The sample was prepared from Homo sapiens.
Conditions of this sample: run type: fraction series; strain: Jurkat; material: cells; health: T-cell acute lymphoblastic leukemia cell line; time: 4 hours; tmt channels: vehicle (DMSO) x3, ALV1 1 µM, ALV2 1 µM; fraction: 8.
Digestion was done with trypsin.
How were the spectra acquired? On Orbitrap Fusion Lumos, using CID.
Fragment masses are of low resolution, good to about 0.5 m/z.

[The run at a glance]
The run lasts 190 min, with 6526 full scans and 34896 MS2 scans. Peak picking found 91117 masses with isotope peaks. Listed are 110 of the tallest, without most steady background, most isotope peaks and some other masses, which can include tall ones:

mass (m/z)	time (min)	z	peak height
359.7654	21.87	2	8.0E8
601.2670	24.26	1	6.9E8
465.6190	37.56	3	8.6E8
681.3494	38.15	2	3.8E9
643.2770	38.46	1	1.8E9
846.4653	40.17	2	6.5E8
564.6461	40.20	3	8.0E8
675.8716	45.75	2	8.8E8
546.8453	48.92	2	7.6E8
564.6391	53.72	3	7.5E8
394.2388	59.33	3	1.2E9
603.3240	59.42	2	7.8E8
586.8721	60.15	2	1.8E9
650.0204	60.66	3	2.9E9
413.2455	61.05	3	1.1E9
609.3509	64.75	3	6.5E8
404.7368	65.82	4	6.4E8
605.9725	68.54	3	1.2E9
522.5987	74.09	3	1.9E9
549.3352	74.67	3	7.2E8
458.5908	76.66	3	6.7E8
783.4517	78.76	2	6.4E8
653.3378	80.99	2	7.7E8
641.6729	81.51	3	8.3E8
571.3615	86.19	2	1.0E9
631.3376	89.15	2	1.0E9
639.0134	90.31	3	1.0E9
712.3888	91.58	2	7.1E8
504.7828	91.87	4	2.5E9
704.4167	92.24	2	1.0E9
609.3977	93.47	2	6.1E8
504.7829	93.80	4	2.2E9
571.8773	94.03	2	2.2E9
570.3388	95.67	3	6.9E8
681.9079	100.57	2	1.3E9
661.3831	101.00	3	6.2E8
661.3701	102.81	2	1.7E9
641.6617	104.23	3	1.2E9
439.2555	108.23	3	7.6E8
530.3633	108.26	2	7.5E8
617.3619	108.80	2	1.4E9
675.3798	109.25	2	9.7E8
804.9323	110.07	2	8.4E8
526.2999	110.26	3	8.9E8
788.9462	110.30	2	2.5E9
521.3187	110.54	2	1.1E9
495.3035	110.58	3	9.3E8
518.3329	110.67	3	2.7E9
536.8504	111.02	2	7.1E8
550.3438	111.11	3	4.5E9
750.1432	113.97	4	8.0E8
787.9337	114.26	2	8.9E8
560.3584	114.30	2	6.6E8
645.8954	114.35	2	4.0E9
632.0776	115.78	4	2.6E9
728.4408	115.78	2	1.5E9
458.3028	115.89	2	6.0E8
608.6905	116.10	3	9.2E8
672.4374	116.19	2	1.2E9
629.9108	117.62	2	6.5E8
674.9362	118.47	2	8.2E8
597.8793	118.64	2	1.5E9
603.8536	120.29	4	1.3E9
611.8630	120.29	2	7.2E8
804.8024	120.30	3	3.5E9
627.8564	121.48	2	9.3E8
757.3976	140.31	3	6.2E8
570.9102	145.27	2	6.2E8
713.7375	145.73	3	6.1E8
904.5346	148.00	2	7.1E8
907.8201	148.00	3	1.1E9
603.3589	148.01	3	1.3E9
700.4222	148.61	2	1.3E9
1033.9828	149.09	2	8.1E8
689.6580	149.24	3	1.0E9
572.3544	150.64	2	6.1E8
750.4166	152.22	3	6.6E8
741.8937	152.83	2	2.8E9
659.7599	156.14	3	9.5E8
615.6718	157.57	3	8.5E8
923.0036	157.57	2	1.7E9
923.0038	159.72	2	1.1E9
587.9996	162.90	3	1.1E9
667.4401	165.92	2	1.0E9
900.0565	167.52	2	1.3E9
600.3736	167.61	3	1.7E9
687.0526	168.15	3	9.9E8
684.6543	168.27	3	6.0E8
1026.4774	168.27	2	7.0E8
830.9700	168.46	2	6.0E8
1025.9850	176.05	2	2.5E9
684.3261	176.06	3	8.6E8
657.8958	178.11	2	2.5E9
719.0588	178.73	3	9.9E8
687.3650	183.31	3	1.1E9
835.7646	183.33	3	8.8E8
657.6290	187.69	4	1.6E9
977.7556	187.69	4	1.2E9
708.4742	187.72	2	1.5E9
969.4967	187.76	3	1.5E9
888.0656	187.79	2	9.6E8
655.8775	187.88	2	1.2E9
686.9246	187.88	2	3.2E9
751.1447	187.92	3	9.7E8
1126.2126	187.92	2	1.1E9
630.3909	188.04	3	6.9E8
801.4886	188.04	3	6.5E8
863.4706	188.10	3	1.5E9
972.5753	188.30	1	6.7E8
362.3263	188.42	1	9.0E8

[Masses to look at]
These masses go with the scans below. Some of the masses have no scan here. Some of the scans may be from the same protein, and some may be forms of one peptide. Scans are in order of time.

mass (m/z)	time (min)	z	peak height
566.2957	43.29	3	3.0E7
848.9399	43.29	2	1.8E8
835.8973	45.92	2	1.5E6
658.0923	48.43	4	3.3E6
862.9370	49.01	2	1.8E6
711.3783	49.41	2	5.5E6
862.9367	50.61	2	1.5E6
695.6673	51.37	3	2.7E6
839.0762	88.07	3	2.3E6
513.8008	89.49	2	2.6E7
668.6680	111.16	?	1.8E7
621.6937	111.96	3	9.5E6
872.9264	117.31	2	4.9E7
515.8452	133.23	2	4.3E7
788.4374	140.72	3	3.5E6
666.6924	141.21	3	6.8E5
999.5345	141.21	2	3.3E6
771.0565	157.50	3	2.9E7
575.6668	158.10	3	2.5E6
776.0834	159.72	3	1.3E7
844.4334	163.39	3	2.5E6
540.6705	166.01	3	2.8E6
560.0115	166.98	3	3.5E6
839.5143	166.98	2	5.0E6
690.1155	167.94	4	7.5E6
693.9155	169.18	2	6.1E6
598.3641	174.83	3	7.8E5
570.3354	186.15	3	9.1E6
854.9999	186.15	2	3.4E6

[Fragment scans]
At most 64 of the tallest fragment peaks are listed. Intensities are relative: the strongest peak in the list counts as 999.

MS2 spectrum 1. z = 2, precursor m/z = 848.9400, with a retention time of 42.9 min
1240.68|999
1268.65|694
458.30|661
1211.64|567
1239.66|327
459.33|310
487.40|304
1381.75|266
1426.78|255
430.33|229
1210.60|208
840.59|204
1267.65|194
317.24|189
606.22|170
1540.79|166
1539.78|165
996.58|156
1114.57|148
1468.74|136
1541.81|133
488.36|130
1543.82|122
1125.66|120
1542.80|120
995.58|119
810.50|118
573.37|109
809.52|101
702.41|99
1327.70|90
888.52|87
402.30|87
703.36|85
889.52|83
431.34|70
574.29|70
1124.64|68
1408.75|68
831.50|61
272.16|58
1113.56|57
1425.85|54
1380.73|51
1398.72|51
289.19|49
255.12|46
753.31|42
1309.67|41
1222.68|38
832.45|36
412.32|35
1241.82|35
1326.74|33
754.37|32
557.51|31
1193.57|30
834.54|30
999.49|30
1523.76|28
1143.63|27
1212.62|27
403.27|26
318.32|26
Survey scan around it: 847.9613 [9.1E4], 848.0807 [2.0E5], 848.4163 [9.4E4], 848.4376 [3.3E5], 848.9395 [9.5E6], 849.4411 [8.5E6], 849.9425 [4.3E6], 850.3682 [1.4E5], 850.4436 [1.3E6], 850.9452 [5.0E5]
Matched peaks: 272.16 is y2 +PR; 458.30 is y4 +SV; 573.37 is y5 +D; 702.41 is y6 +E; 831.50 is y7 +E; 888.52 is y8 +G; 1113.56 is y10 +PQ; 557.51 is y10(2+); 1210.60 is y11 +P; 1267.65 is y12 +G; 1380.73 is y13 +L; 317.24 is b1 +(+229.16)-S; 430.33 is b2 +L; 487.40 is b3 +G; 809.52 is b6 +PPQ; 995.58 is b8 +GE; 1124.64 is b9 +E; 1239.66 is b10 +D; 1326.74 is b11 +S; 1425.85 is b12 +V; 255.12 is y2-NH3; 999.49 is y9-NH3; 1193.57 is y11-NH3; 412.32 is b2-H2O; 1222.68 is b10-NH3; 1309.67 is b11-NH3; 1408.75 is b12-NH3; 289.19 is a1; 402.30 is a2; 1211.64 is a10; 431.34 is b2 M+1; 488.36 is b3 M+1; 832.45 is y7 M+1
Putative IDs:
- (+229.16)-SLGPPQGEEDSVPR (99%)
Source protein: DNA-dependent protein kinase catalytic subunit (PRKDC, P78527)

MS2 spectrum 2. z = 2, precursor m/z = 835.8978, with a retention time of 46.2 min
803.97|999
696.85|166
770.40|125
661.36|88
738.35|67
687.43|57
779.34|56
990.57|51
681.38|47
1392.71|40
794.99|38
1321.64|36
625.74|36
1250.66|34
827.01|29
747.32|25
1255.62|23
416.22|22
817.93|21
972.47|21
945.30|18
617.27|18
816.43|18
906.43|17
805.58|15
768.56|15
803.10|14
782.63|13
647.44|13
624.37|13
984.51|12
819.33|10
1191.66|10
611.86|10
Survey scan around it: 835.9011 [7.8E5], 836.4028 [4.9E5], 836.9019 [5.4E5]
Matched peaks: 681.38 is y6; 1255.62 is y11; 416.22 is b2 +(+229.16)-AD; 687.43 is b4 +RD; 816.43 is b5 +E; 990.57 is b7 +SS; 1250.66 is b9 +PY; 1321.64 is b10 +A; 661.36 is b10(2+); 1392.71 is b11 +A; 696.85 is b11(2+); 770.40 is b12(2+) +M(+15.99); 972.47 is b7-H2O; 827.01 is p-H2O(2+)
Putative IDs:
- (+229.16)-ADRDESSPYAAM(+15.99)L (99%)
Source protein: Small ribosomal subunit protein uS11 (RPS14, P62263)

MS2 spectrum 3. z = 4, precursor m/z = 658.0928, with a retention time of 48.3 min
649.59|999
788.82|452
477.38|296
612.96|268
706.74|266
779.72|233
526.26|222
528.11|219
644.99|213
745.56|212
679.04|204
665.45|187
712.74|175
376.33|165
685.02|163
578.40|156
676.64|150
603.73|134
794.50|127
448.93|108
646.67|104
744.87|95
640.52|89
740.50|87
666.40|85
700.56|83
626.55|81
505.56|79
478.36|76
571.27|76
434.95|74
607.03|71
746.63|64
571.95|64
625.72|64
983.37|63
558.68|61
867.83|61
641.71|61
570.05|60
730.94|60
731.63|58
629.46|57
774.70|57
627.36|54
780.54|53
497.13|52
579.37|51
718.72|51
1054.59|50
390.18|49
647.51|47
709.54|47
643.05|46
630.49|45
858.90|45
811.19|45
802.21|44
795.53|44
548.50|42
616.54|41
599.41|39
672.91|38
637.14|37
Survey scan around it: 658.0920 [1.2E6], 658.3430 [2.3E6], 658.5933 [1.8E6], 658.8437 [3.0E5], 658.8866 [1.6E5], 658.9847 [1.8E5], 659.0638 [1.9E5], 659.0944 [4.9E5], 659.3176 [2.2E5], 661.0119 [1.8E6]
Matched peaks: 376.33 is y1 +K(+229.16); 477.38 is y2 +T; 578.40 is y3 +T; 665.45 is y4 +S; 794.50 is y5 +E; 1054.59 is y7 +PY; 528.11 is y7(2+); 599.41 is b3 +(+229.16)-QLQ; 448.93 is b5(2+) +C(+57.02)H; 676.64 is b9(2+); 744.87 is b10(2+) +H; 788.82 is b11(2+) +S; 526.26 is b11(3+); 612.96 is b13(3+) +PY; 685.02 is b15(3+) +ES; 478.36 is y2 M+1; 579.37 is y3 M+1; 666.40 is y4 M+1; 795.53 is y5 M+1
Putative IDs:
- (+229.16)-QLQC(+57.02)HLENVHSPYESTTK(+229.16) (99%)
Source protein: Pogo transposable element with ZNF domain (POGZ, Q7Z3K3)

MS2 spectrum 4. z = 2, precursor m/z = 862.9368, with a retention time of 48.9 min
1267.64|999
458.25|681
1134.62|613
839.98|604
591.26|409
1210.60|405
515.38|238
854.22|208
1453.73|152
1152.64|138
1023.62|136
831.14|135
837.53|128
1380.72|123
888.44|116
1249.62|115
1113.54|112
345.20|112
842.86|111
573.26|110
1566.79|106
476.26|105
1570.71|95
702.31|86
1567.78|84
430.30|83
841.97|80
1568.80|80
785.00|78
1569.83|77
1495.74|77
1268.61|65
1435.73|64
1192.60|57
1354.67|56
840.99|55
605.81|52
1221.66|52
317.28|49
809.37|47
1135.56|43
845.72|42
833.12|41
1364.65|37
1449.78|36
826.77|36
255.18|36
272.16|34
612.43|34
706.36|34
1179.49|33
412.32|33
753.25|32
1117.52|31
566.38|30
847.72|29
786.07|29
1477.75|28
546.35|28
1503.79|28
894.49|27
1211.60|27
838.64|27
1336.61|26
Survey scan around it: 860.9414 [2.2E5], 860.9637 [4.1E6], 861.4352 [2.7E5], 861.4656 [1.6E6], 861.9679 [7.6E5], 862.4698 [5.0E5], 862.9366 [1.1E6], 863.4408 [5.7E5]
Compared with scan 1, this peptide measures about 27.99 Da heavier. Shared peaks include that scan's y4, y5, y6, y8, y10, y11, y12 and y13. Shifted by that mass: scan 1's b1 to 345.20, b3 to 515.38, b6 to 837.53, b8 to 1023.62, b9 to 1152.64.
Matched peaks: 272.16 is y2 +PR; 458.25 is y4 +SV; 573.26 is y5 +D; 702.31 is y6 +E; 888.44 is y8 +GE; 1113.54 is y10 +PQ; 1210.60 is y11 +P; 605.81 is y11(2+); 1267.64 is y12 +G; 1380.72 is y13 +L; 345.20 is b1 +(+229.16)-S(+27.99); 515.38 is b3 +LG; 612.43 is b4 +P; 837.53 is b6 +PQ; 894.49 is b7 +G; 1023.62 is b8 +E; 1152.64 is b9 +E; 1354.67 is b11 +DS; 1453.73 is b12 +V; 255.18 is y2-NH3; 1192.60 is y11-H2O; 1134.62 is b9-H2O; 1336.61 is b11-H2O; 1435.73 is b12-H2O; 317.28 is a1; 430.30 is a2; 1249.62 is b10-H2O or y12-H2O; 854.22 is p-H2O(2+); 838.64 is b6 M+1; 1211.60 is y11 M+1; 1268.61 is y12 M+1
Putative IDs:
- (+229.16)-S(+27.99)LGPPQGEEDSVPR (80%)
Source protein: DNA-dependent protein kinase catalytic subunit (PRKDC, P78527), if the peptide is right

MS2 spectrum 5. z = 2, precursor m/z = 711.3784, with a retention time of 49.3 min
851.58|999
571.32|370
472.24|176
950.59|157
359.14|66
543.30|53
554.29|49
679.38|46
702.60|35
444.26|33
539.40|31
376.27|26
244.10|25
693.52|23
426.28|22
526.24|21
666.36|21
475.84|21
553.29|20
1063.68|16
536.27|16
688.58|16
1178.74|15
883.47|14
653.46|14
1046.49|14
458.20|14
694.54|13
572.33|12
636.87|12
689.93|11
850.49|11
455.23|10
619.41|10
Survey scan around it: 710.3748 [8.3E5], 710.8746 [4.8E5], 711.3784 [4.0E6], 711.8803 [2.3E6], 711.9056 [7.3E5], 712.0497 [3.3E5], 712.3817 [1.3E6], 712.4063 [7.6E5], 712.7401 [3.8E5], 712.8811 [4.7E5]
Matched peaks: 376.27 is y1 +K(+229.16); 539.40 is y2 +Y; 653.46 is y3 +N; 851.58 is y5 +PT; 426.28 is y5(2+); 950.59 is y6 +V; 475.84 is y6(2+); 244.10 is b2 +NE; 359.14 is b3 +D; 472.24 is b4 +I; 571.32 is b5 +V; 883.47 is b8 +PTN; 1046.49 is b9 +Y; 455.23 is b4-NH3; 553.29 is b5-H2O; 554.29 is b5-NH3; 444.26 is a4; 543.30 is a5; 702.60 is p-H2O(2+); 572.33 is b5 M+1
Putative IDs:
- NEDIVPTNYK(+229.16) (99%)
Source protein: Peroxisomal membrane protein PMP34 (SLC25A17, O43808)

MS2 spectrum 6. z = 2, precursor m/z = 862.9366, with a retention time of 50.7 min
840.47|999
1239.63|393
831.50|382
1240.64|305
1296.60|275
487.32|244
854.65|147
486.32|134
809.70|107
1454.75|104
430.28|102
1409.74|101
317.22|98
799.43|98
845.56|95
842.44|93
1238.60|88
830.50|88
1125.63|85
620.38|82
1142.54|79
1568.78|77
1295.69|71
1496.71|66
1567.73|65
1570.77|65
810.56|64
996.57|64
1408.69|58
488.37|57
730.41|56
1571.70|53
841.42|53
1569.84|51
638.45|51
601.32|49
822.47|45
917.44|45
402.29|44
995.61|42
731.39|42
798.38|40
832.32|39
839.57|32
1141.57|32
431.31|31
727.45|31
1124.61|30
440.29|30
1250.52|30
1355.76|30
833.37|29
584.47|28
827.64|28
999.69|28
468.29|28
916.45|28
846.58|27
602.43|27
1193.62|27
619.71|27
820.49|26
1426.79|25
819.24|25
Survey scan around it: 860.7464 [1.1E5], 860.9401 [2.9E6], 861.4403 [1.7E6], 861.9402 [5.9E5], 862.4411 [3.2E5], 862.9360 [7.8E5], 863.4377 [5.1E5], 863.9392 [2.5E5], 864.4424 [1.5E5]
Against scan 1, the neutral mass is about 27.99 Da heavier. Shared peaks include that scan's b1, b2, b3, b6, b8, b9 and b10. Shifted by that mass: that scan's y4 to 486.32, y5 to 601.32, y6 to 730.41, y8 to 916.45, y10 to 1141.57.
Matched peaks: 486.32 is y4; 601.32 is y5 +D; 730.41 is y6 +E; 916.45 is y8 +GE; 1141.57 is y10 +PQ; 1238.60 is y11 +P; 1295.69 is y12 +G; 1408.69 is y13 +L; 317.22 is b1 +(+229.16)-S; 430.28 is b2 +L; 487.32 is b3 +G; 584.47 is b4 +P; 809.70 is b6 +PQ; 995.61 is b8 +GE; 1124.61 is b9 +E; 1239.63 is b10 +D; 468.29 is y4-H2O; 842.44 is y7-NH3; 402.29 is a2; 431.31 is b2 M+1; 488.37 is b3 M+1; 810.56 is b6 M+1; 1240.64 is b10 M+1
Putative IDs:
- (+229.16)-SLGPPQGEEDS(+27.99)VPR (85%)
Source protein: DNA-dependent protein kinase catalytic subunit (PRKDC, P78527)

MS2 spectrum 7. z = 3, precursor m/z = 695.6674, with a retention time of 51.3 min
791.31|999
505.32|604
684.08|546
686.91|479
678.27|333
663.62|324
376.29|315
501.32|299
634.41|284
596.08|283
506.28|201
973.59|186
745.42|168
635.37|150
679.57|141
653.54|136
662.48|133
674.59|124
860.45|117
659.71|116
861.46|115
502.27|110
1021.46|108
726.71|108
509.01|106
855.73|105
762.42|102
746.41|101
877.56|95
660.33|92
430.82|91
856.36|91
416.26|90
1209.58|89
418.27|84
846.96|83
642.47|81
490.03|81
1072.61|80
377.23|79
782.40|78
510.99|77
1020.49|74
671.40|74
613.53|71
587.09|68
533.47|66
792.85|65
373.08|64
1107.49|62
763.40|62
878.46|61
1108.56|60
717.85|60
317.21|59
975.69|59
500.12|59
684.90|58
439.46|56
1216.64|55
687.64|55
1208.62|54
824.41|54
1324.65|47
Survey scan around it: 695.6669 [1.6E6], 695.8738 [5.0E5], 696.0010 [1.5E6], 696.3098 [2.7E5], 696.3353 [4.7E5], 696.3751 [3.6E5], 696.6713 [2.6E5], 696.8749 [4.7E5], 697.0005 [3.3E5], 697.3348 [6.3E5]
Matched peaks: 376.29 is y1 +K(+229.16); 505.32 is y2 +E; 634.41 is y3 +E; 762.42 is y4 +Q; 877.56 is y5 +D; 439.46 is y5(2+); 490.03 is y6(2+) +T; 533.47 is y7(2+) +S; 613.53 is y8(2+) +C(+57.02); 792.85 is y11(2+) +PFD; 317.21 is b1 +(+229.16)-S; 501.32 is b3 +PS; 745.42 is b5 +PF; 860.45 is b6 +D; 1020.49 is b7 +C(+57.02); 510.99 is b7(2+); 1107.49 is b8 +S; 1208.62 is b9 +T; 662.48 is b10(2+) +D; 726.71 is b11(2+) +Q; 791.31 is b12(2+) +E; 855.73 is b13(2+) +E; 653.54 is b10-H2O(2+); 377.23 is y1 M+1; 502.27 is b3 M+1; 506.28 is y2 M+1; 635.37 is y3 M+1; 746.41 is b5 M+1; 763.40 is y4 M+1; 878.46 is y5 M+1
Putative IDs:
- (+229.16)-SPSPFDC(+57.02)STDQEEK(+229.16) (99%)
Source protein: Chromodomain-helicase-DNA-binding protein 6 (CHD6, Q8TD26)

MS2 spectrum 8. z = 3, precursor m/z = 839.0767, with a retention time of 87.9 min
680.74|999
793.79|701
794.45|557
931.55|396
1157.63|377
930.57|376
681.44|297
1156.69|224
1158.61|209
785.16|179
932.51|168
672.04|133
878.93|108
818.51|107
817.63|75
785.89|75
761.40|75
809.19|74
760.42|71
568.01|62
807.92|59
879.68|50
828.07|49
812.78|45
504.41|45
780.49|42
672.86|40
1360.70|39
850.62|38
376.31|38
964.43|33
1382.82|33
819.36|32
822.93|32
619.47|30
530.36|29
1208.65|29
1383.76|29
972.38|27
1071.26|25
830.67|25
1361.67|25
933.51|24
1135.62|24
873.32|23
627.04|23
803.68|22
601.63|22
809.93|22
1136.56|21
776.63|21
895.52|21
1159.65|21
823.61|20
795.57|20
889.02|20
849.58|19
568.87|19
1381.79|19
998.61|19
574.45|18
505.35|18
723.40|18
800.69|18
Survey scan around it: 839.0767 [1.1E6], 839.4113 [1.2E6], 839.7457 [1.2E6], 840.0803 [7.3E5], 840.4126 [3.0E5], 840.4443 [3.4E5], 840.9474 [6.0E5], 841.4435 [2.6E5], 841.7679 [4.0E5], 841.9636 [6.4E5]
Matched peaks: 376.31 is y1 +K(+229.16); 504.41 is y2 +Q; 619.47 is y3 +D; 568.01 is y8(2+); 680.74 is y10(2+) +PQ; 793.79 is y12(2+) +PE; 574.45 is b4; 760.42 is b5 +W; 930.57 is b7 +GL; 1156.69 is b9 +PE; 1381.79 is b11 +PQ; 785.16 is y12-NH3(2+); 505.35 is y2 M+1
Putative IDs:
- (+229.16)-EGTGWGLPEPQGNDDNDQK(+229.16) (99%)
Source protein: CST complex subunit CTC1 (CTC1, Q2NKJ3)

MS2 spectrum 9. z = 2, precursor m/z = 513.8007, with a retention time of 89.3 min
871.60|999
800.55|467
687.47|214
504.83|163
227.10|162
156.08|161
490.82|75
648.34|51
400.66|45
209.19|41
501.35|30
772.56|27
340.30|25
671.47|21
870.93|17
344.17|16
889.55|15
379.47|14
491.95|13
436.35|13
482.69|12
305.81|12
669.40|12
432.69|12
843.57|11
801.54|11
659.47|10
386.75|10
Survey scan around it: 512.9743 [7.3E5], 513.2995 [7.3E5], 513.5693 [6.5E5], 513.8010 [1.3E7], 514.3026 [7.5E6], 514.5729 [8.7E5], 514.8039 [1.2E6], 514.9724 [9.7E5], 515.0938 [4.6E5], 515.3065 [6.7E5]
Matched peaks: 156.08 is y1 +H; 227.10 is y2 +A; 340.30 is y3 +I; 501.35 is b3 +(+229.16)-GLT; 687.47 is b4 +W; 800.55 is b5 +I; 871.60 is b6 +A; 209.19 is y2-H2O; 772.56 is a5; 504.83 is p-H2O(2+); 801.54 is b5 M+1
Putative IDs:
- (+229.16)-GLTWIAH (99%)
Source protein: Pogo transposable element with ZNF domain (POGZ, Q7Z3K3)

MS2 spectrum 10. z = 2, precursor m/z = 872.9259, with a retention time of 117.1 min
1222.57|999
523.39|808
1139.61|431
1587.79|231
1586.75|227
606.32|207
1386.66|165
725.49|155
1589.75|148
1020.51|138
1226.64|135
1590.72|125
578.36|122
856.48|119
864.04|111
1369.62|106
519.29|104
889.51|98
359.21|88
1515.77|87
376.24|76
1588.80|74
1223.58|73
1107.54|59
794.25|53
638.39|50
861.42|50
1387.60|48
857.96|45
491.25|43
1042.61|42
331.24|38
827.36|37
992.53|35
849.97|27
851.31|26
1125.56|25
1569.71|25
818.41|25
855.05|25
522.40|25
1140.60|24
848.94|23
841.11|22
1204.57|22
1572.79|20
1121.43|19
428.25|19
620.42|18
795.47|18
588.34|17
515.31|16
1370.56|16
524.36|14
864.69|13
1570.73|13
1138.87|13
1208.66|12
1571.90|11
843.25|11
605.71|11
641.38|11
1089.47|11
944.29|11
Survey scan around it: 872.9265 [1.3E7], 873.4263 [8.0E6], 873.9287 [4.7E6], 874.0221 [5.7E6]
Matched peaks: 376.24 is y1 +K(+229.16); 523.39 is y2 +F; 638.39 is y3 +D; 725.49 is y4 +S; 856.48 is y5 +M; 1042.61 is y6 +W; 1139.61 is y7 +P; 1226.64 is y8 +S; 1386.66 is y9 +C(+57.02); 359.21 is b1 +(+229.16)-E; 519.29 is b2 +C(+57.02); 606.32 is b3 +S; 889.51 is b5 +PW; 1020.51 is b6 +M; 1107.54 is b7 +S; 1222.57 is b8 +D; 1369.62 is b9 +F; 1208.66 is y8-H2O; 588.34 is b3-H2O; 1089.47 is b7-H2O; 1204.57 is b8-H2O; 331.24 is a1; 491.25 is a2; 578.36 is a3; 861.42 is a5; 992.53 is a6; 864.04 is p-H2O(2+); 524.36 is y2 M+1; 1140.60 is y7 M+1; 1223.58 is b8 M+1; 1370.56 is b9 M+1; 1387.60 is y9 M+1
Putative IDs:
- (+229.16)-EC(+57.02)SPWMSDFK(+229.16) (99%)
Source protein: DNA-dependent protein kinase catalytic subunit (PRKDC, P78527)

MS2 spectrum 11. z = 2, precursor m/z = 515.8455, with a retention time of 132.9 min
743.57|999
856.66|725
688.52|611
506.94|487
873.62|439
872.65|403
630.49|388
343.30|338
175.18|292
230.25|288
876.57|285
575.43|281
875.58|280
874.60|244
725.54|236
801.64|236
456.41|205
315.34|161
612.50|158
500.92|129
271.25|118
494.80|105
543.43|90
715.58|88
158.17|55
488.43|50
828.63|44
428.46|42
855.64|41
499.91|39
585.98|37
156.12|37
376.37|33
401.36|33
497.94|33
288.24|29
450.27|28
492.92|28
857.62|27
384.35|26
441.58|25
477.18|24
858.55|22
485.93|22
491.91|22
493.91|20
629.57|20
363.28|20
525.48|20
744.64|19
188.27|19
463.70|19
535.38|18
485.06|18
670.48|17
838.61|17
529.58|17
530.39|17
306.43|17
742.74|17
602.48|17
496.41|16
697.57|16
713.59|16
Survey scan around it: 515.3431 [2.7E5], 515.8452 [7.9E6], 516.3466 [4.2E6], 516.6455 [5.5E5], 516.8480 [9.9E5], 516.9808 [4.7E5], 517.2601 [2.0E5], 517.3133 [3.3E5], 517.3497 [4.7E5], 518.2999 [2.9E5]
Matched peaks: 175.18 is y1 +R; 288.24 is y2 +L; 401.36 is y3 +L; 488.43 is y4 +S; 575.43 is y5 +S; 688.52 is y6 +L; 343.30 is b1 +(+229.16)-L; 456.41 is b2 +L; 543.43 is b3 +S; 630.49 is b4 +S; 743.57 is b5 +L; 856.66 is b6 +L; 158.17 is y1-NH3; 271.25 is y2-NH3; 384.35 is y3-NH3; 612.50 is b4-H2O; 725.54 is b5-H2O; 315.34 is a1; 428.46 is a2; 715.58 is a5; 828.63 is a6; 506.94 is p-H2O(2+); 744.64 is b5 M+1; 857.62 is b6 M+1
Putative IDs:
- (+229.16)-LLSSLLR (55%)
- (+229.16)-LISSLLR (35%)
I/L variants: identical fragment masses.
Source protein: Zinc phosphodiesterase ELAC protein 2 (ELAC2, Q9BQ52) (or a close relative)

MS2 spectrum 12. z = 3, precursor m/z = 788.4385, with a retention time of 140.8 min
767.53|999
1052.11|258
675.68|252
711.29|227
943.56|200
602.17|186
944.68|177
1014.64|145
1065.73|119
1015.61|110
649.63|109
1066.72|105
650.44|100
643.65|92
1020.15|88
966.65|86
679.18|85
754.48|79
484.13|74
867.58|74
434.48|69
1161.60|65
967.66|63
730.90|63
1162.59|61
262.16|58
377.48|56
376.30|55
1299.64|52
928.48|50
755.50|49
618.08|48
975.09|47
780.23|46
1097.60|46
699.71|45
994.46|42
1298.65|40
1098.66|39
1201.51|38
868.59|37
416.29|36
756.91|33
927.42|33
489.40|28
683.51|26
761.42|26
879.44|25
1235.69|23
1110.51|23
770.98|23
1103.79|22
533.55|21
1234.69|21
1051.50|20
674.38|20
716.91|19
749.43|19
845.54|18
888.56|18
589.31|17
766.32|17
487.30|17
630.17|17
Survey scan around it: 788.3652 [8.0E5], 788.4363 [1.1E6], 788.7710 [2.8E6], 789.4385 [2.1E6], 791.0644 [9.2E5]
Matched peaks: 262.16 is y2 +SR; 943.56 is y9; 1014.64 is y10 +A; 1161.60 is y11 +M(+15.99); 1298.65 is y12 +H; 416.29 is b2 +(+229.16)-AD; 487.30 is b3 +A; 683.51 is b5 +PV; 754.48 is b6 +A; 867.58 is b7 +L; 966.65 is b8 +V; 1065.73 is b9 +V; 602.17 is b10(2+) +H; 675.68 is b11(2+) +M(+15.99); 711.29 is b12(2+) +A; 755.50 is b6 M+1; 868.59 is b7 M+1; 967.66 is b8 M+1; 1015.61 is y10 M+1
Putative IDs:
- (+229.16)-ADAPVALVVHM(+15.99)APASVLVDSR (99%)
Source protein: Zinc phosphodiesterase ELAC protein 2 (ELAC2, Q9BQ52)

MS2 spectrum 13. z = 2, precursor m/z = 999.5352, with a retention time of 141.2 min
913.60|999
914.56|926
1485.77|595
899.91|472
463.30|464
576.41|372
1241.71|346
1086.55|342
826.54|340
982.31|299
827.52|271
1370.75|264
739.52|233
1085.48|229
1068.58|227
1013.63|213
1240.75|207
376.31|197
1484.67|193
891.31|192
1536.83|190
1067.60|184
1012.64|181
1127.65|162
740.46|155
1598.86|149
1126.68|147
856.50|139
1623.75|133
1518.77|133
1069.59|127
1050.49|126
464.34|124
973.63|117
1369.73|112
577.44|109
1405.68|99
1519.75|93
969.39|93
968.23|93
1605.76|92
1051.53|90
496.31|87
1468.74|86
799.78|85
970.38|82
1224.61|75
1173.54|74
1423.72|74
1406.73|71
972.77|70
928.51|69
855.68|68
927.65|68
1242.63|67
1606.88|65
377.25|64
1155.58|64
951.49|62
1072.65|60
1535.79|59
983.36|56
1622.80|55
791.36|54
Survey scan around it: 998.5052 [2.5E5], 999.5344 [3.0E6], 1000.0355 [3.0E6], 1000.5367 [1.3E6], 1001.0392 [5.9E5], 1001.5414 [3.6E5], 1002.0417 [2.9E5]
Matched peaks: 376.31 is y1 +K(+229.16); 463.30 is y2 +S; 576.41 is y3 +L; 739.52 is y4 +Y; 826.54 is y5 +S; 913.60 is y6 +S; 1012.64 is y7 +V; 1126.68 is y8 +N; 1240.75 is y9 +N; 1369.73 is y10 +E; 1484.67 is y11 +D; 799.78 is y12(2+) +L; 899.91 is y14(2+) +SL; 1085.48 is b10; 1535.79 is b14; 1622.80 is b15 +S; 496.31 is b5-H2O; 1067.60 is b10-H2O; 1068.58 is b10-NH3; 1155.58 is b11-NH3; 1241.71 is b12-H2O; 1405.68 is b13-NH3; 1518.77 is b14-NH3; 1605.76 is b15-NH3; 377.25 is y1 M+1; 464.34 is y2 M+1; 577.44 is y3 M+1; 1069.59 is b10-NH3 M+1; 1406.73 is b13-NH3 M+1; 1519.75 is b14-NH3 M+1; 1606.88 is b15-NH3 M+1
Putative IDs:
- TVSLLDENNVSSYLSK(+229.16) (99%)
Source protein: DNA-dependent protein kinase catalytic subunit (PRKDC, P78527)

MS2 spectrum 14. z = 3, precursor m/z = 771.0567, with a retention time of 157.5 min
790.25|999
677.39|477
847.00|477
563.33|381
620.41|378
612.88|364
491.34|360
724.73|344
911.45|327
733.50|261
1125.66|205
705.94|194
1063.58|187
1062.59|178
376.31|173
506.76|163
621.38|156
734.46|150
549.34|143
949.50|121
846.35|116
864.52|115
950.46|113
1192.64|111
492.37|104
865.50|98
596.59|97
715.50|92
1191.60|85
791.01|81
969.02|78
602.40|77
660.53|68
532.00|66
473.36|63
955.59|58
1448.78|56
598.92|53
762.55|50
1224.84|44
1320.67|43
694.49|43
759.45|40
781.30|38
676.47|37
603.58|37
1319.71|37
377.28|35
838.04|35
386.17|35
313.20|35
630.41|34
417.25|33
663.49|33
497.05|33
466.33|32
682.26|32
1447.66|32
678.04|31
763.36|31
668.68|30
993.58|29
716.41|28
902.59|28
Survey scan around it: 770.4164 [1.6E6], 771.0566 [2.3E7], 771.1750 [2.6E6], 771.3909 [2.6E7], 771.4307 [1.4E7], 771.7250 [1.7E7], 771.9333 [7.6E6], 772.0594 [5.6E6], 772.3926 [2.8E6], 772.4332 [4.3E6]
Matched peaks: 376.31 is y1 +K(+229.16); 491.34 is y2 +D; 620.41 is y3 +E; 733.50 is y4 +L; 864.52 is y5 +M; 497.05 is y6(2+) +Q; 676.47 is b4; 949.50 is b6 +SW; 1062.59 is b7 +I; 532.00 is b7(2+); 1191.60 is b8 +E; 596.59 is b8(2+); 1319.71 is b9 +Q; 660.53 is b9(2+); 1447.66 is b10 +Q; 724.73 is b10(2+); 790.25 is b11(2+) +M; 846.35 is b12(2+) +L; 473.36 is y2-H2O; 602.40 is y3-H2O; 715.50 is y4-H2O or b10-H2O(2+); 377.28 is y1 M+1; 492.37 is y2 M+1; 603.58 is y3-H2O M+1; 621.38 is y3 M+1; 734.46 is y4 M+1
Putative IDs:
- (+229.16)-TSEESWIEQQMLEDK(+229.16) (99%)
Source protein: OTU domain-containing protein 5 (OTUD5, Q96G74)

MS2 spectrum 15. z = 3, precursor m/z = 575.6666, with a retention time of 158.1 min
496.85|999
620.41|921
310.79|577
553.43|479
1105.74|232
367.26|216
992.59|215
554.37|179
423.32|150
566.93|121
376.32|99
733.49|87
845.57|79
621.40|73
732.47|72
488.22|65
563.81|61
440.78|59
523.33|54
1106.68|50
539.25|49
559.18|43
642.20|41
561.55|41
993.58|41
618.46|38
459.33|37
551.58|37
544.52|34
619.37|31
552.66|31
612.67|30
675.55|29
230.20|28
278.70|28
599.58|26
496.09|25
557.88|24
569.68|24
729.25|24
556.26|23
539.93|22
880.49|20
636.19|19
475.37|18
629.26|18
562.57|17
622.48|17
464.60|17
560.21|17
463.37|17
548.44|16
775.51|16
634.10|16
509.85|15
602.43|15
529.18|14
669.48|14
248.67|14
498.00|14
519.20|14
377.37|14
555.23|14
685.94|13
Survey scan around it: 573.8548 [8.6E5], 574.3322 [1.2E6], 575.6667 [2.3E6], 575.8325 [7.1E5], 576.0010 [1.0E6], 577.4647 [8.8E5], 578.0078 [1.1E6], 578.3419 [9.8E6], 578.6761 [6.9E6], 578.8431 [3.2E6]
Matched peaks: 376.32 is y1 +K(+229.16); 523.33 is y2 +M(+15.99); 620.41 is y3 +P; 310.79 is y3(2+); 733.49 is y4 +L; 367.26 is y4(2+); 880.49 is y5 +M(+15.99); 440.78 is y5(2+); 618.46 is b3 +(+229.16)-QFI; 732.47 is b4 +N; 845.57 is b5 +L; 423.32 is b5(2+); 992.59 is b6 +M(+15.99); 496.85 is b6(2+); 1105.74 is b7 +L; 553.43 is b7(2+); 544.52 is b7-H2O(2+); 377.37 is y1 M+1; 621.40 is y3 M+1; 1106.68 is b7 M+1
Putative IDs:
- (+229.16)-QFINLM(+15.99)LPM(+15.99)K(+229.16) (99%)
Source protein: DNA-dependent protein kinase catalytic subunit (PRKDC, P78527)

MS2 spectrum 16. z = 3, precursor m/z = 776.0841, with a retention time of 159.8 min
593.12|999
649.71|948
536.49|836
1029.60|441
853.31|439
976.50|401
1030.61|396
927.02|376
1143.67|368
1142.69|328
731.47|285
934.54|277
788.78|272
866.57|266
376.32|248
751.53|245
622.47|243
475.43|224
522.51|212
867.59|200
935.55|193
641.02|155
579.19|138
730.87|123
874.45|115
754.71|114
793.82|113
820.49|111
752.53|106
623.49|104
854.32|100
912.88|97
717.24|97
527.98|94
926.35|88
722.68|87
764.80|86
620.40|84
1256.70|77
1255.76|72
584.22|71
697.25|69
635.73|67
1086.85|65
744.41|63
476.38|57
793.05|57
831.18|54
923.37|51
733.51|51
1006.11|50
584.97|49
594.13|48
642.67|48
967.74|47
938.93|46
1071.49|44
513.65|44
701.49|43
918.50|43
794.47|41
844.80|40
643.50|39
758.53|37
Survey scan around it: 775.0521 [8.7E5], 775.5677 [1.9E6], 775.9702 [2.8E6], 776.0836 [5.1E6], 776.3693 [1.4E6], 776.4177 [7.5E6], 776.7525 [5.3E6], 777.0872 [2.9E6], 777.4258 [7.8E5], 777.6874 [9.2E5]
Matched peaks: 475.43 is y2 +VK(+229.16); 622.47 is y3 +F; 751.53 is y4 +E; 866.57 is y5 +D; 1029.60 is y6 +Y; 1142.69 is y7 +L; 1255.76 is y8 +L; 620.40 is b4; 820.49 is b6 +SL; 934.54 is b7 +N; 1071.49 is b8 +H; 536.49 is b8(2+); 593.12 is b9(2+) +L; 649.71 is b10(2+) +L; 730.87 is b11(2+) +Y; 788.78 is b12(2+) +D; 853.31 is b13(2+) +E; 926.35 is b14(2+) +F; 733.51 is y4-H2O; 376.32 is y1 or a2; 476.38 is y2 M+1; 623.49 is y3 M+1; 752.53 is y4 M+1; 935.55 is b7 M+1
Putative IDs:
- (+229.16)-SSSESLNHLLYDEFVK(+229.16) (99%)
Source protein: DNA-dependent protein kinase catalytic subunit (PRKDC, P78527)

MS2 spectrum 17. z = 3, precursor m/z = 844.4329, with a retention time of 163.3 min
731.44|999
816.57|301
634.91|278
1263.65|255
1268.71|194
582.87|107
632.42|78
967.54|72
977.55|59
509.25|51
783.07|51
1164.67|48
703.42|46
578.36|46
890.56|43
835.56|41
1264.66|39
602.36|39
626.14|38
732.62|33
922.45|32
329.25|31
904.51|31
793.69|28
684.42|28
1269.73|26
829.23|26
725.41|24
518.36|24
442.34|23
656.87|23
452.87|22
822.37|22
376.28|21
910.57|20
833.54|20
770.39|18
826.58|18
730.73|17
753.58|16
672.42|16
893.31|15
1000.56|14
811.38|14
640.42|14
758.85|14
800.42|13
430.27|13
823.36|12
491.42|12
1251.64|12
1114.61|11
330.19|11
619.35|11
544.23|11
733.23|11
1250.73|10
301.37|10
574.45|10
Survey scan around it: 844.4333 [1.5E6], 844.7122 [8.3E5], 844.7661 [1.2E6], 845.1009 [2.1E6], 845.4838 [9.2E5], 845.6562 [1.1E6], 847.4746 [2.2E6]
Matched peaks: 376.28 is y1 +K(+229.16); 578.36 is y3 +SD; 725.41 is y4 +F; 910.57 is y6 +AN; 967.54 is y7 +G; 1268.71 is y10 +PGF; 634.91 is y10(2+); 684.42 is y11(2+) +V; 835.56 is b5; 922.45 is b6 +S; 1164.67 is b8 +LE; 582.87 is b8(2+); 1263.65 is b9 +V; 632.42 is b9(2+); 783.07 is b12(2+) +PGF; 977.55 is b16(2+); 822.37 is y5-NH3; 823.36 is y5-NH3 M+1; 1264.66 is b9 M+1; 1269.73 is y10 M+1
Putative IDs:
- (+229.16)-QQADYSLEVPGFGANFSDK(+229.16) (99%)
Source protein: Chromodomain-helicase-DNA-binding protein 6 (CHD6, Q8TD26)

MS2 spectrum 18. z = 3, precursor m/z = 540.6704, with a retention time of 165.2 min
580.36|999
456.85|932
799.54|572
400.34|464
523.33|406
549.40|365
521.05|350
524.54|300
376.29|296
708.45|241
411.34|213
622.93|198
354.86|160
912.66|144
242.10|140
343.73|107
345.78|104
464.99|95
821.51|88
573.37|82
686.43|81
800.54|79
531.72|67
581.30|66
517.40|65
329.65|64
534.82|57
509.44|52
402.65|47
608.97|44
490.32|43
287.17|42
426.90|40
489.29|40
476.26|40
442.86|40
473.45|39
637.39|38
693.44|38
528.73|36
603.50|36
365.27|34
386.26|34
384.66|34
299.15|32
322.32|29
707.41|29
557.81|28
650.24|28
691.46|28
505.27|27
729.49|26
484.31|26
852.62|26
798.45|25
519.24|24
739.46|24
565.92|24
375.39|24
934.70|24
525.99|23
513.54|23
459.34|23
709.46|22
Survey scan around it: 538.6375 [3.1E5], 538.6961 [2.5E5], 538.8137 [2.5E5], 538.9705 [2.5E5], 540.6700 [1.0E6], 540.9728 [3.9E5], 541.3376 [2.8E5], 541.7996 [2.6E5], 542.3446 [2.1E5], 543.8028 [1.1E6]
Matched peaks: 376.29 is y1 +K(+229.16); 523.33 is y2 +F; 580.36 is y3 +G; 708.45 is y4 +Q; 354.86 is y4(2+); 821.51 is y5 +I; 411.34 is y5(2+); 934.70 is y6 +I; 476.26 is b2 +(+229.16)-VM(+15.99); 573.37 is b3 +P; 686.43 is b4 +L; 343.73 is b4(2+); 799.54 is b5 +I; 400.34 is b5(2+); 912.66 is b6 +I; 456.85 is b6(2+); 521.05 is b7(2+) +Q; 549.40 is b8(2+) +G; 622.93 is b9(2+) +F; 691.46 is y4-NH3; 581.30 is y3 M+1; 709.46 is y4 M+1; 800.54 is b5 M+1
Putative IDs:
- (+229.16)-VM(+15.99)PLIIQGFK(+229.16) (99%)
Source protein: Selenide, water dikinase 1 (SEPHS1, P49903)

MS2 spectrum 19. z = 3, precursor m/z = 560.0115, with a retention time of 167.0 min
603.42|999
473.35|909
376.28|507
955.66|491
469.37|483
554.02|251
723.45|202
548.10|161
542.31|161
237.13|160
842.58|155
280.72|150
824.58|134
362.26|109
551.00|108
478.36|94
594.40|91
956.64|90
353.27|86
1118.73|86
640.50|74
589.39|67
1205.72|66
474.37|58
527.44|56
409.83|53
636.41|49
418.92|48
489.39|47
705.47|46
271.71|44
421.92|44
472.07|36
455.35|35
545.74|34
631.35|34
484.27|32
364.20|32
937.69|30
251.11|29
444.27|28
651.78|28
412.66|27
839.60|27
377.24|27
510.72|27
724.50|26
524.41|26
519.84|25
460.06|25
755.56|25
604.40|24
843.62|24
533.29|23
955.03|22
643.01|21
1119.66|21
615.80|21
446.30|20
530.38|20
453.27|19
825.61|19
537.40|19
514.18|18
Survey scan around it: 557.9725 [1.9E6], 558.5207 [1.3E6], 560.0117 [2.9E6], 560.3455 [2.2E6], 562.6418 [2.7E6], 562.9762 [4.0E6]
Matched peaks: 376.28 is y1 +K(+229.16); 473.35 is y2 +P; 237.13 is y2(2+); 280.72 is y3(2+) +S; 723.45 is y4 +Y; 362.26 is y4(2+); 418.92 is y5(2+) +L; 519.84 is y7(2+) +N(+0.98)S; 527.44 is b3 +(+229.16)-LLA; 640.50 is b4 +L; 755.56 is b5 +N(+0.98); 842.58 is b6 +S; 421.92 is b6(2+); 955.66 is b7 +L; 478.36 is b7(2+); 1118.73 is b8 +Y; 1205.72 is b9 +S; 603.42 is b9(2+); 455.35 is y2-H2O; 542.31 is y3-H2O; 705.47 is y4-H2O; 409.83 is y5-H2O(2+); 824.58 is b6-H2O; 469.37 is b7-H2O(2+); 551.00 is b8-H2O(2+); 594.40 is b9-H2O(2+); 643.01 is b10-H2O(2+); 554.02 is p-H2O(3+); 377.24 is y1 M+1; 474.37 is y2 M+1; 724.50 is y4 M+1; 843.62 is b6 M+1; 956.64 is b7 M+1; 1119.66 is b8 M+1
Putative IDs:
- (+229.16)-LLALN(+0.98)SLYSPK(+229.16) (99%)
Source protein: DNA-dependent protein kinase catalytic subunit (PRKDC, P78527)

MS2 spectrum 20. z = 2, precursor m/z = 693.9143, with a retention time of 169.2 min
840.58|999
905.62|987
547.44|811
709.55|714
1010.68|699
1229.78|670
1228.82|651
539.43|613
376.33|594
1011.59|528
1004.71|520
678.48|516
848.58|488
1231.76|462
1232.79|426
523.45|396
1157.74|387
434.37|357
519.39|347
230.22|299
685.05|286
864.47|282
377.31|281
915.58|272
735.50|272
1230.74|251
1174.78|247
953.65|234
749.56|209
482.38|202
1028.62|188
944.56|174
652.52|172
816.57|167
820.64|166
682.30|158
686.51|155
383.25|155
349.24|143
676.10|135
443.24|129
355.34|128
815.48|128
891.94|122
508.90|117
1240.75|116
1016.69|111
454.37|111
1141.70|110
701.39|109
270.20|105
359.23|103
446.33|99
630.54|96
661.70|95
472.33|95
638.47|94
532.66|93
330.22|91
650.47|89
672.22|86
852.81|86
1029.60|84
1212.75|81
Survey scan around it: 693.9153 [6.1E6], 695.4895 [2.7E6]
Matched peaks: 376.33 is y1 +K(+229.16); 539.43 is y2 +Y; 652.52 is y3 +L; 709.55 is y4 +G; 355.34 is y4(2+); 840.58 is y5 +M; 953.65 is y6 +I; 1010.68 is y7 +G; 377.31 is b1 +(+229.16)-F; 434.37 is b2 +G; 547.44 is b3 +I; 678.48 is b4 +M; 735.50 is b5 +G; 848.58 is b6 +L; 349.24 is a1; 519.39 is a3; 650.47 is a4; 685.05 is p-H2O(2+)
Putative IDs:
- (+229.16)-FGIMGLYK(+229.16) (99%)
Source protein: Peroxisomal membrane protein PMP34 (SLC25A17, O43808)

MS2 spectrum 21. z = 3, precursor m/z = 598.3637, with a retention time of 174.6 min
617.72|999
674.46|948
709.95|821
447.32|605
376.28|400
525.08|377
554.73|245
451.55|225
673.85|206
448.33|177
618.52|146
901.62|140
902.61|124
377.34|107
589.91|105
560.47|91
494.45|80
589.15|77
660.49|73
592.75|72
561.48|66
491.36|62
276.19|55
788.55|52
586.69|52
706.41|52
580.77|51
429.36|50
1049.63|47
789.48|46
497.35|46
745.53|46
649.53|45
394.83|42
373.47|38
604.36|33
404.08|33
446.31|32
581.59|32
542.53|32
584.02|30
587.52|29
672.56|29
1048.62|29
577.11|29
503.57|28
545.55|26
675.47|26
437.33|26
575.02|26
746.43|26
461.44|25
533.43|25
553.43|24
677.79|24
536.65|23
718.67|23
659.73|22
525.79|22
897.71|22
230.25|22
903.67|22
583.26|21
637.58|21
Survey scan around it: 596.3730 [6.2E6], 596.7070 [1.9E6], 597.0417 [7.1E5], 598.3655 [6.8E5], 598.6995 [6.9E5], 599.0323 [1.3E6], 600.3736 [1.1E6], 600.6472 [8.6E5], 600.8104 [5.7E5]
Matched peaks: 376.28 is y1 +K(+229.16); 447.32 is y2 +A; 560.47 is y3 +I; 745.53 is y5 +QG; 503.57 is y7(2+) +LF; 604.36 is b3 +(+229.16)-VM(+15.99)Q; 788.55 is b5 +LA; 901.62 is b6 +L; 451.55 is b6(2+); 1048.62 is b7 +F; 525.08 is b7(2+); 617.72 is b9(2+) +QG; 673.85 is b10(2+) +I; 429.36 is y2-H2O; 494.45 is y7-H2O(2+); 377.34 is y1 M+1; 746.43 is y5 M+1
Putative IDs:
- (+229.16)-VM(+15.99)QLALFQGIAK(+229.16) (99%)
Source protein: Peptidylprolyl isomerase domain and WD repeat-containing protein 1 (PPWD1, Q96BP3)

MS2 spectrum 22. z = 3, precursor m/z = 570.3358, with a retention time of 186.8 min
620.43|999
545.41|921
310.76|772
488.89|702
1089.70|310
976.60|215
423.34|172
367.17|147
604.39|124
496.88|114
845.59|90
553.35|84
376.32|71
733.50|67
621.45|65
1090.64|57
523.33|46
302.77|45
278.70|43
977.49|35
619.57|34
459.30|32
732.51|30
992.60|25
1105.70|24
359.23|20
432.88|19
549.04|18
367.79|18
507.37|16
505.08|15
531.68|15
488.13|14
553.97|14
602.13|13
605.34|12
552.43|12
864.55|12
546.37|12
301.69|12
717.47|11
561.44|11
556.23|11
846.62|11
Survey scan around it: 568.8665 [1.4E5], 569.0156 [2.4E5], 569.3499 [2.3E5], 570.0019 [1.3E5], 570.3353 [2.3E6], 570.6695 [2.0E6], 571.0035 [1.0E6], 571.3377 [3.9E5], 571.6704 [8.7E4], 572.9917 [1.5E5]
Against scan 15, this peptide measures about 15.99 Da lighter. Shared peaks include scan 15's b4, b5, b5(2+), y1, y2, y3, y3(2+) and y4. Shifted by that mass, divided by the ion's charge: that scan's b6 to 976.60, b6(2+) to 488.89, b7 to 1089.70, b7(2+) to 545.41, y5 to 864.55.
Matched peaks: 376.32 is y1 +K(+229.16); 523.33 is y2 +M(+15.99); 620.43 is y3 +P; 310.76 is y3(2+); 733.50 is y4 +L; 864.55 is y5 +M; 732.51 is b4; 845.59 is b5 +L; 423.34 is b5(2+); 976.60 is b6 +M; 488.89 is b6(2+); 1089.70 is b7 +L; 545.41 is b7(2+); 359.23 is y1-NH3; 367.17 is y4(2+) or b4(2+); 621.45 is y3 M+1; 846.62 is b5 M+1; 1090.64 is b7 M+1
Putative IDs:
- (+229.16)-QFINLMLPM(+15.99)K(+229.16) (98%)
Source protein: DNA-dependent protein kinase catalytic subunit (PRKDC, P78527)

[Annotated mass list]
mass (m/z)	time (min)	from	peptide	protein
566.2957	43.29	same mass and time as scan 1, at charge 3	(+229.16)-SLGPPQGEEDSVPR	PRKDC
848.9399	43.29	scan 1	(+229.16)-SLGPPQGEEDSVPR	PRKDC
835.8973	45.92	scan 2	(+229.16)-ADRDESSPYAAM(+15.99)L	RPS14
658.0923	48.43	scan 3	(+229.16)-QLQC(+57.02)HLENVHSPYESTTK(+229.16)	POGZ
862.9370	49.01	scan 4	(+229.16)-S(+27.99)LGPPQGEEDSVPR (uncertain)	PRKDC, if the peptide is right
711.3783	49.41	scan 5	NEDIVPTNYK(+229.16)	SLC25A17
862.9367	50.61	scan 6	(+229.16)-SLGPPQGEEDS(+27.99)VPR	PRKDC
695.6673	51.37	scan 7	(+229.16)-SPSPFDC(+57.02)STDQEEK(+229.16)	CHD6
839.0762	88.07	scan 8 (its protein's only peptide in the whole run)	(+229.16)-EGTGWGLPEPQGNDDNDQK(+229.16)	CTC1 (rests on one peptide)
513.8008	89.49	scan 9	(+229.16)-GLTWIAH	POGZ
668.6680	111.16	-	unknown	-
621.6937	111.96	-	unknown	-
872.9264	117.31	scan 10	(+229.16)-EC(+57.02)SPWMSDFK(+229.16)	PRKDC
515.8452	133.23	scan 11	(+229.16)-LLSSLLR (I or L uncertain)	ELAC2 (or a close relative)
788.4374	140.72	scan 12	(+229.16)-ADAPVALVVHM(+15.99)APASVLVDSR	ELAC2
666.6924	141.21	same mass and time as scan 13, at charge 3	TVSLLDENNVSSYLSK(+229.16)	PRKDC
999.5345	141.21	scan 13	TVSLLDENNVSSYLSK(+229.16)	PRKDC
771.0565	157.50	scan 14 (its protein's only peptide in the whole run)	(+229.16)-TSEESWIEQQMLEDK(+229.16)	OTUD5 (rests on one peptide)
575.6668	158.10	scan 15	(+229.16)-QFINLM(+15.99)LPM(+15.99)K(+229.16)	PRKDC
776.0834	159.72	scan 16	(+229.16)-SSSESLNHLLYDEFVK(+229.16)	PRKDC
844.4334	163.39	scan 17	(+229.16)-QQADYSLEVPGFGANFSDK(+229.16)	CHD6
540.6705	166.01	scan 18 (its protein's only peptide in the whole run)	(+229.16)-VM(+15.99)PLIIQGFK(+229.16)	SEPHS1 (rests on one peptide)
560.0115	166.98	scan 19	(+229.16)-LLALN(+0.98)SLYSPK(+229.16)	PRKDC
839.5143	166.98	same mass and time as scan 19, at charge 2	(+229.16)-LLALN(+0.98)SLYSPK(+229.16)	PRKDC
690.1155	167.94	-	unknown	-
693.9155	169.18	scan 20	(+229.16)-FGIMGLYK(+229.16)	SLC25A17
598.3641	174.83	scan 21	(+229.16)-VM(+15.99)QLALFQGIAK(+229.16)	PPWD1
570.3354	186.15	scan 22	(+229.16)-QFINLMLPM(+15.99)K(+229.16)	PRKDC
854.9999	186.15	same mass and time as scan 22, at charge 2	(+229.16)-QFINLMLPM(+15.99)K(+229.16)	PRKDC

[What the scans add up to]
- Scans 1, 6, 10, 13, 15, 16, 19 and 22: 6 peptides of DNA-dependent protein kinase catalytic subunit (PRKDC, P78527). These scans cover residues 555-570, 2107-2120, 2539-2549, 3303-3318, 3682-3691 and 3966-3975 of its 4128 residues. Scan 4 may belong here too.
- Scans 3 and 9: 2 peptides of Pogo transposable element with ZNF domain (POGZ, Q7Z3K3). These scans cover residues 544-561 and 849-855 of its 1410 residues.
- Scans 5 and 20: 2 peptides of Peroxisomal membrane protein PMP34 (SLC25A17, O43808). These scans cover residues 138-147 and 261-268 of its 307 residues.
- Scans 7 and 17: 2 peptides of Chromodomain-helicase-DNA-binding protein 6 (CHD6, Q8TD26). These scans cover residues 34-47 and 2364-2382 of its 2715 residues.
- Scans 11 and 12: 2 peptides of Zinc phosphodiesterase ELAC protein 2 (ELAC2, Q9BQ52). These scans cover residues 333-353 and 624-630 of its 826 residues. 1 of the peptides could also come from a close relative.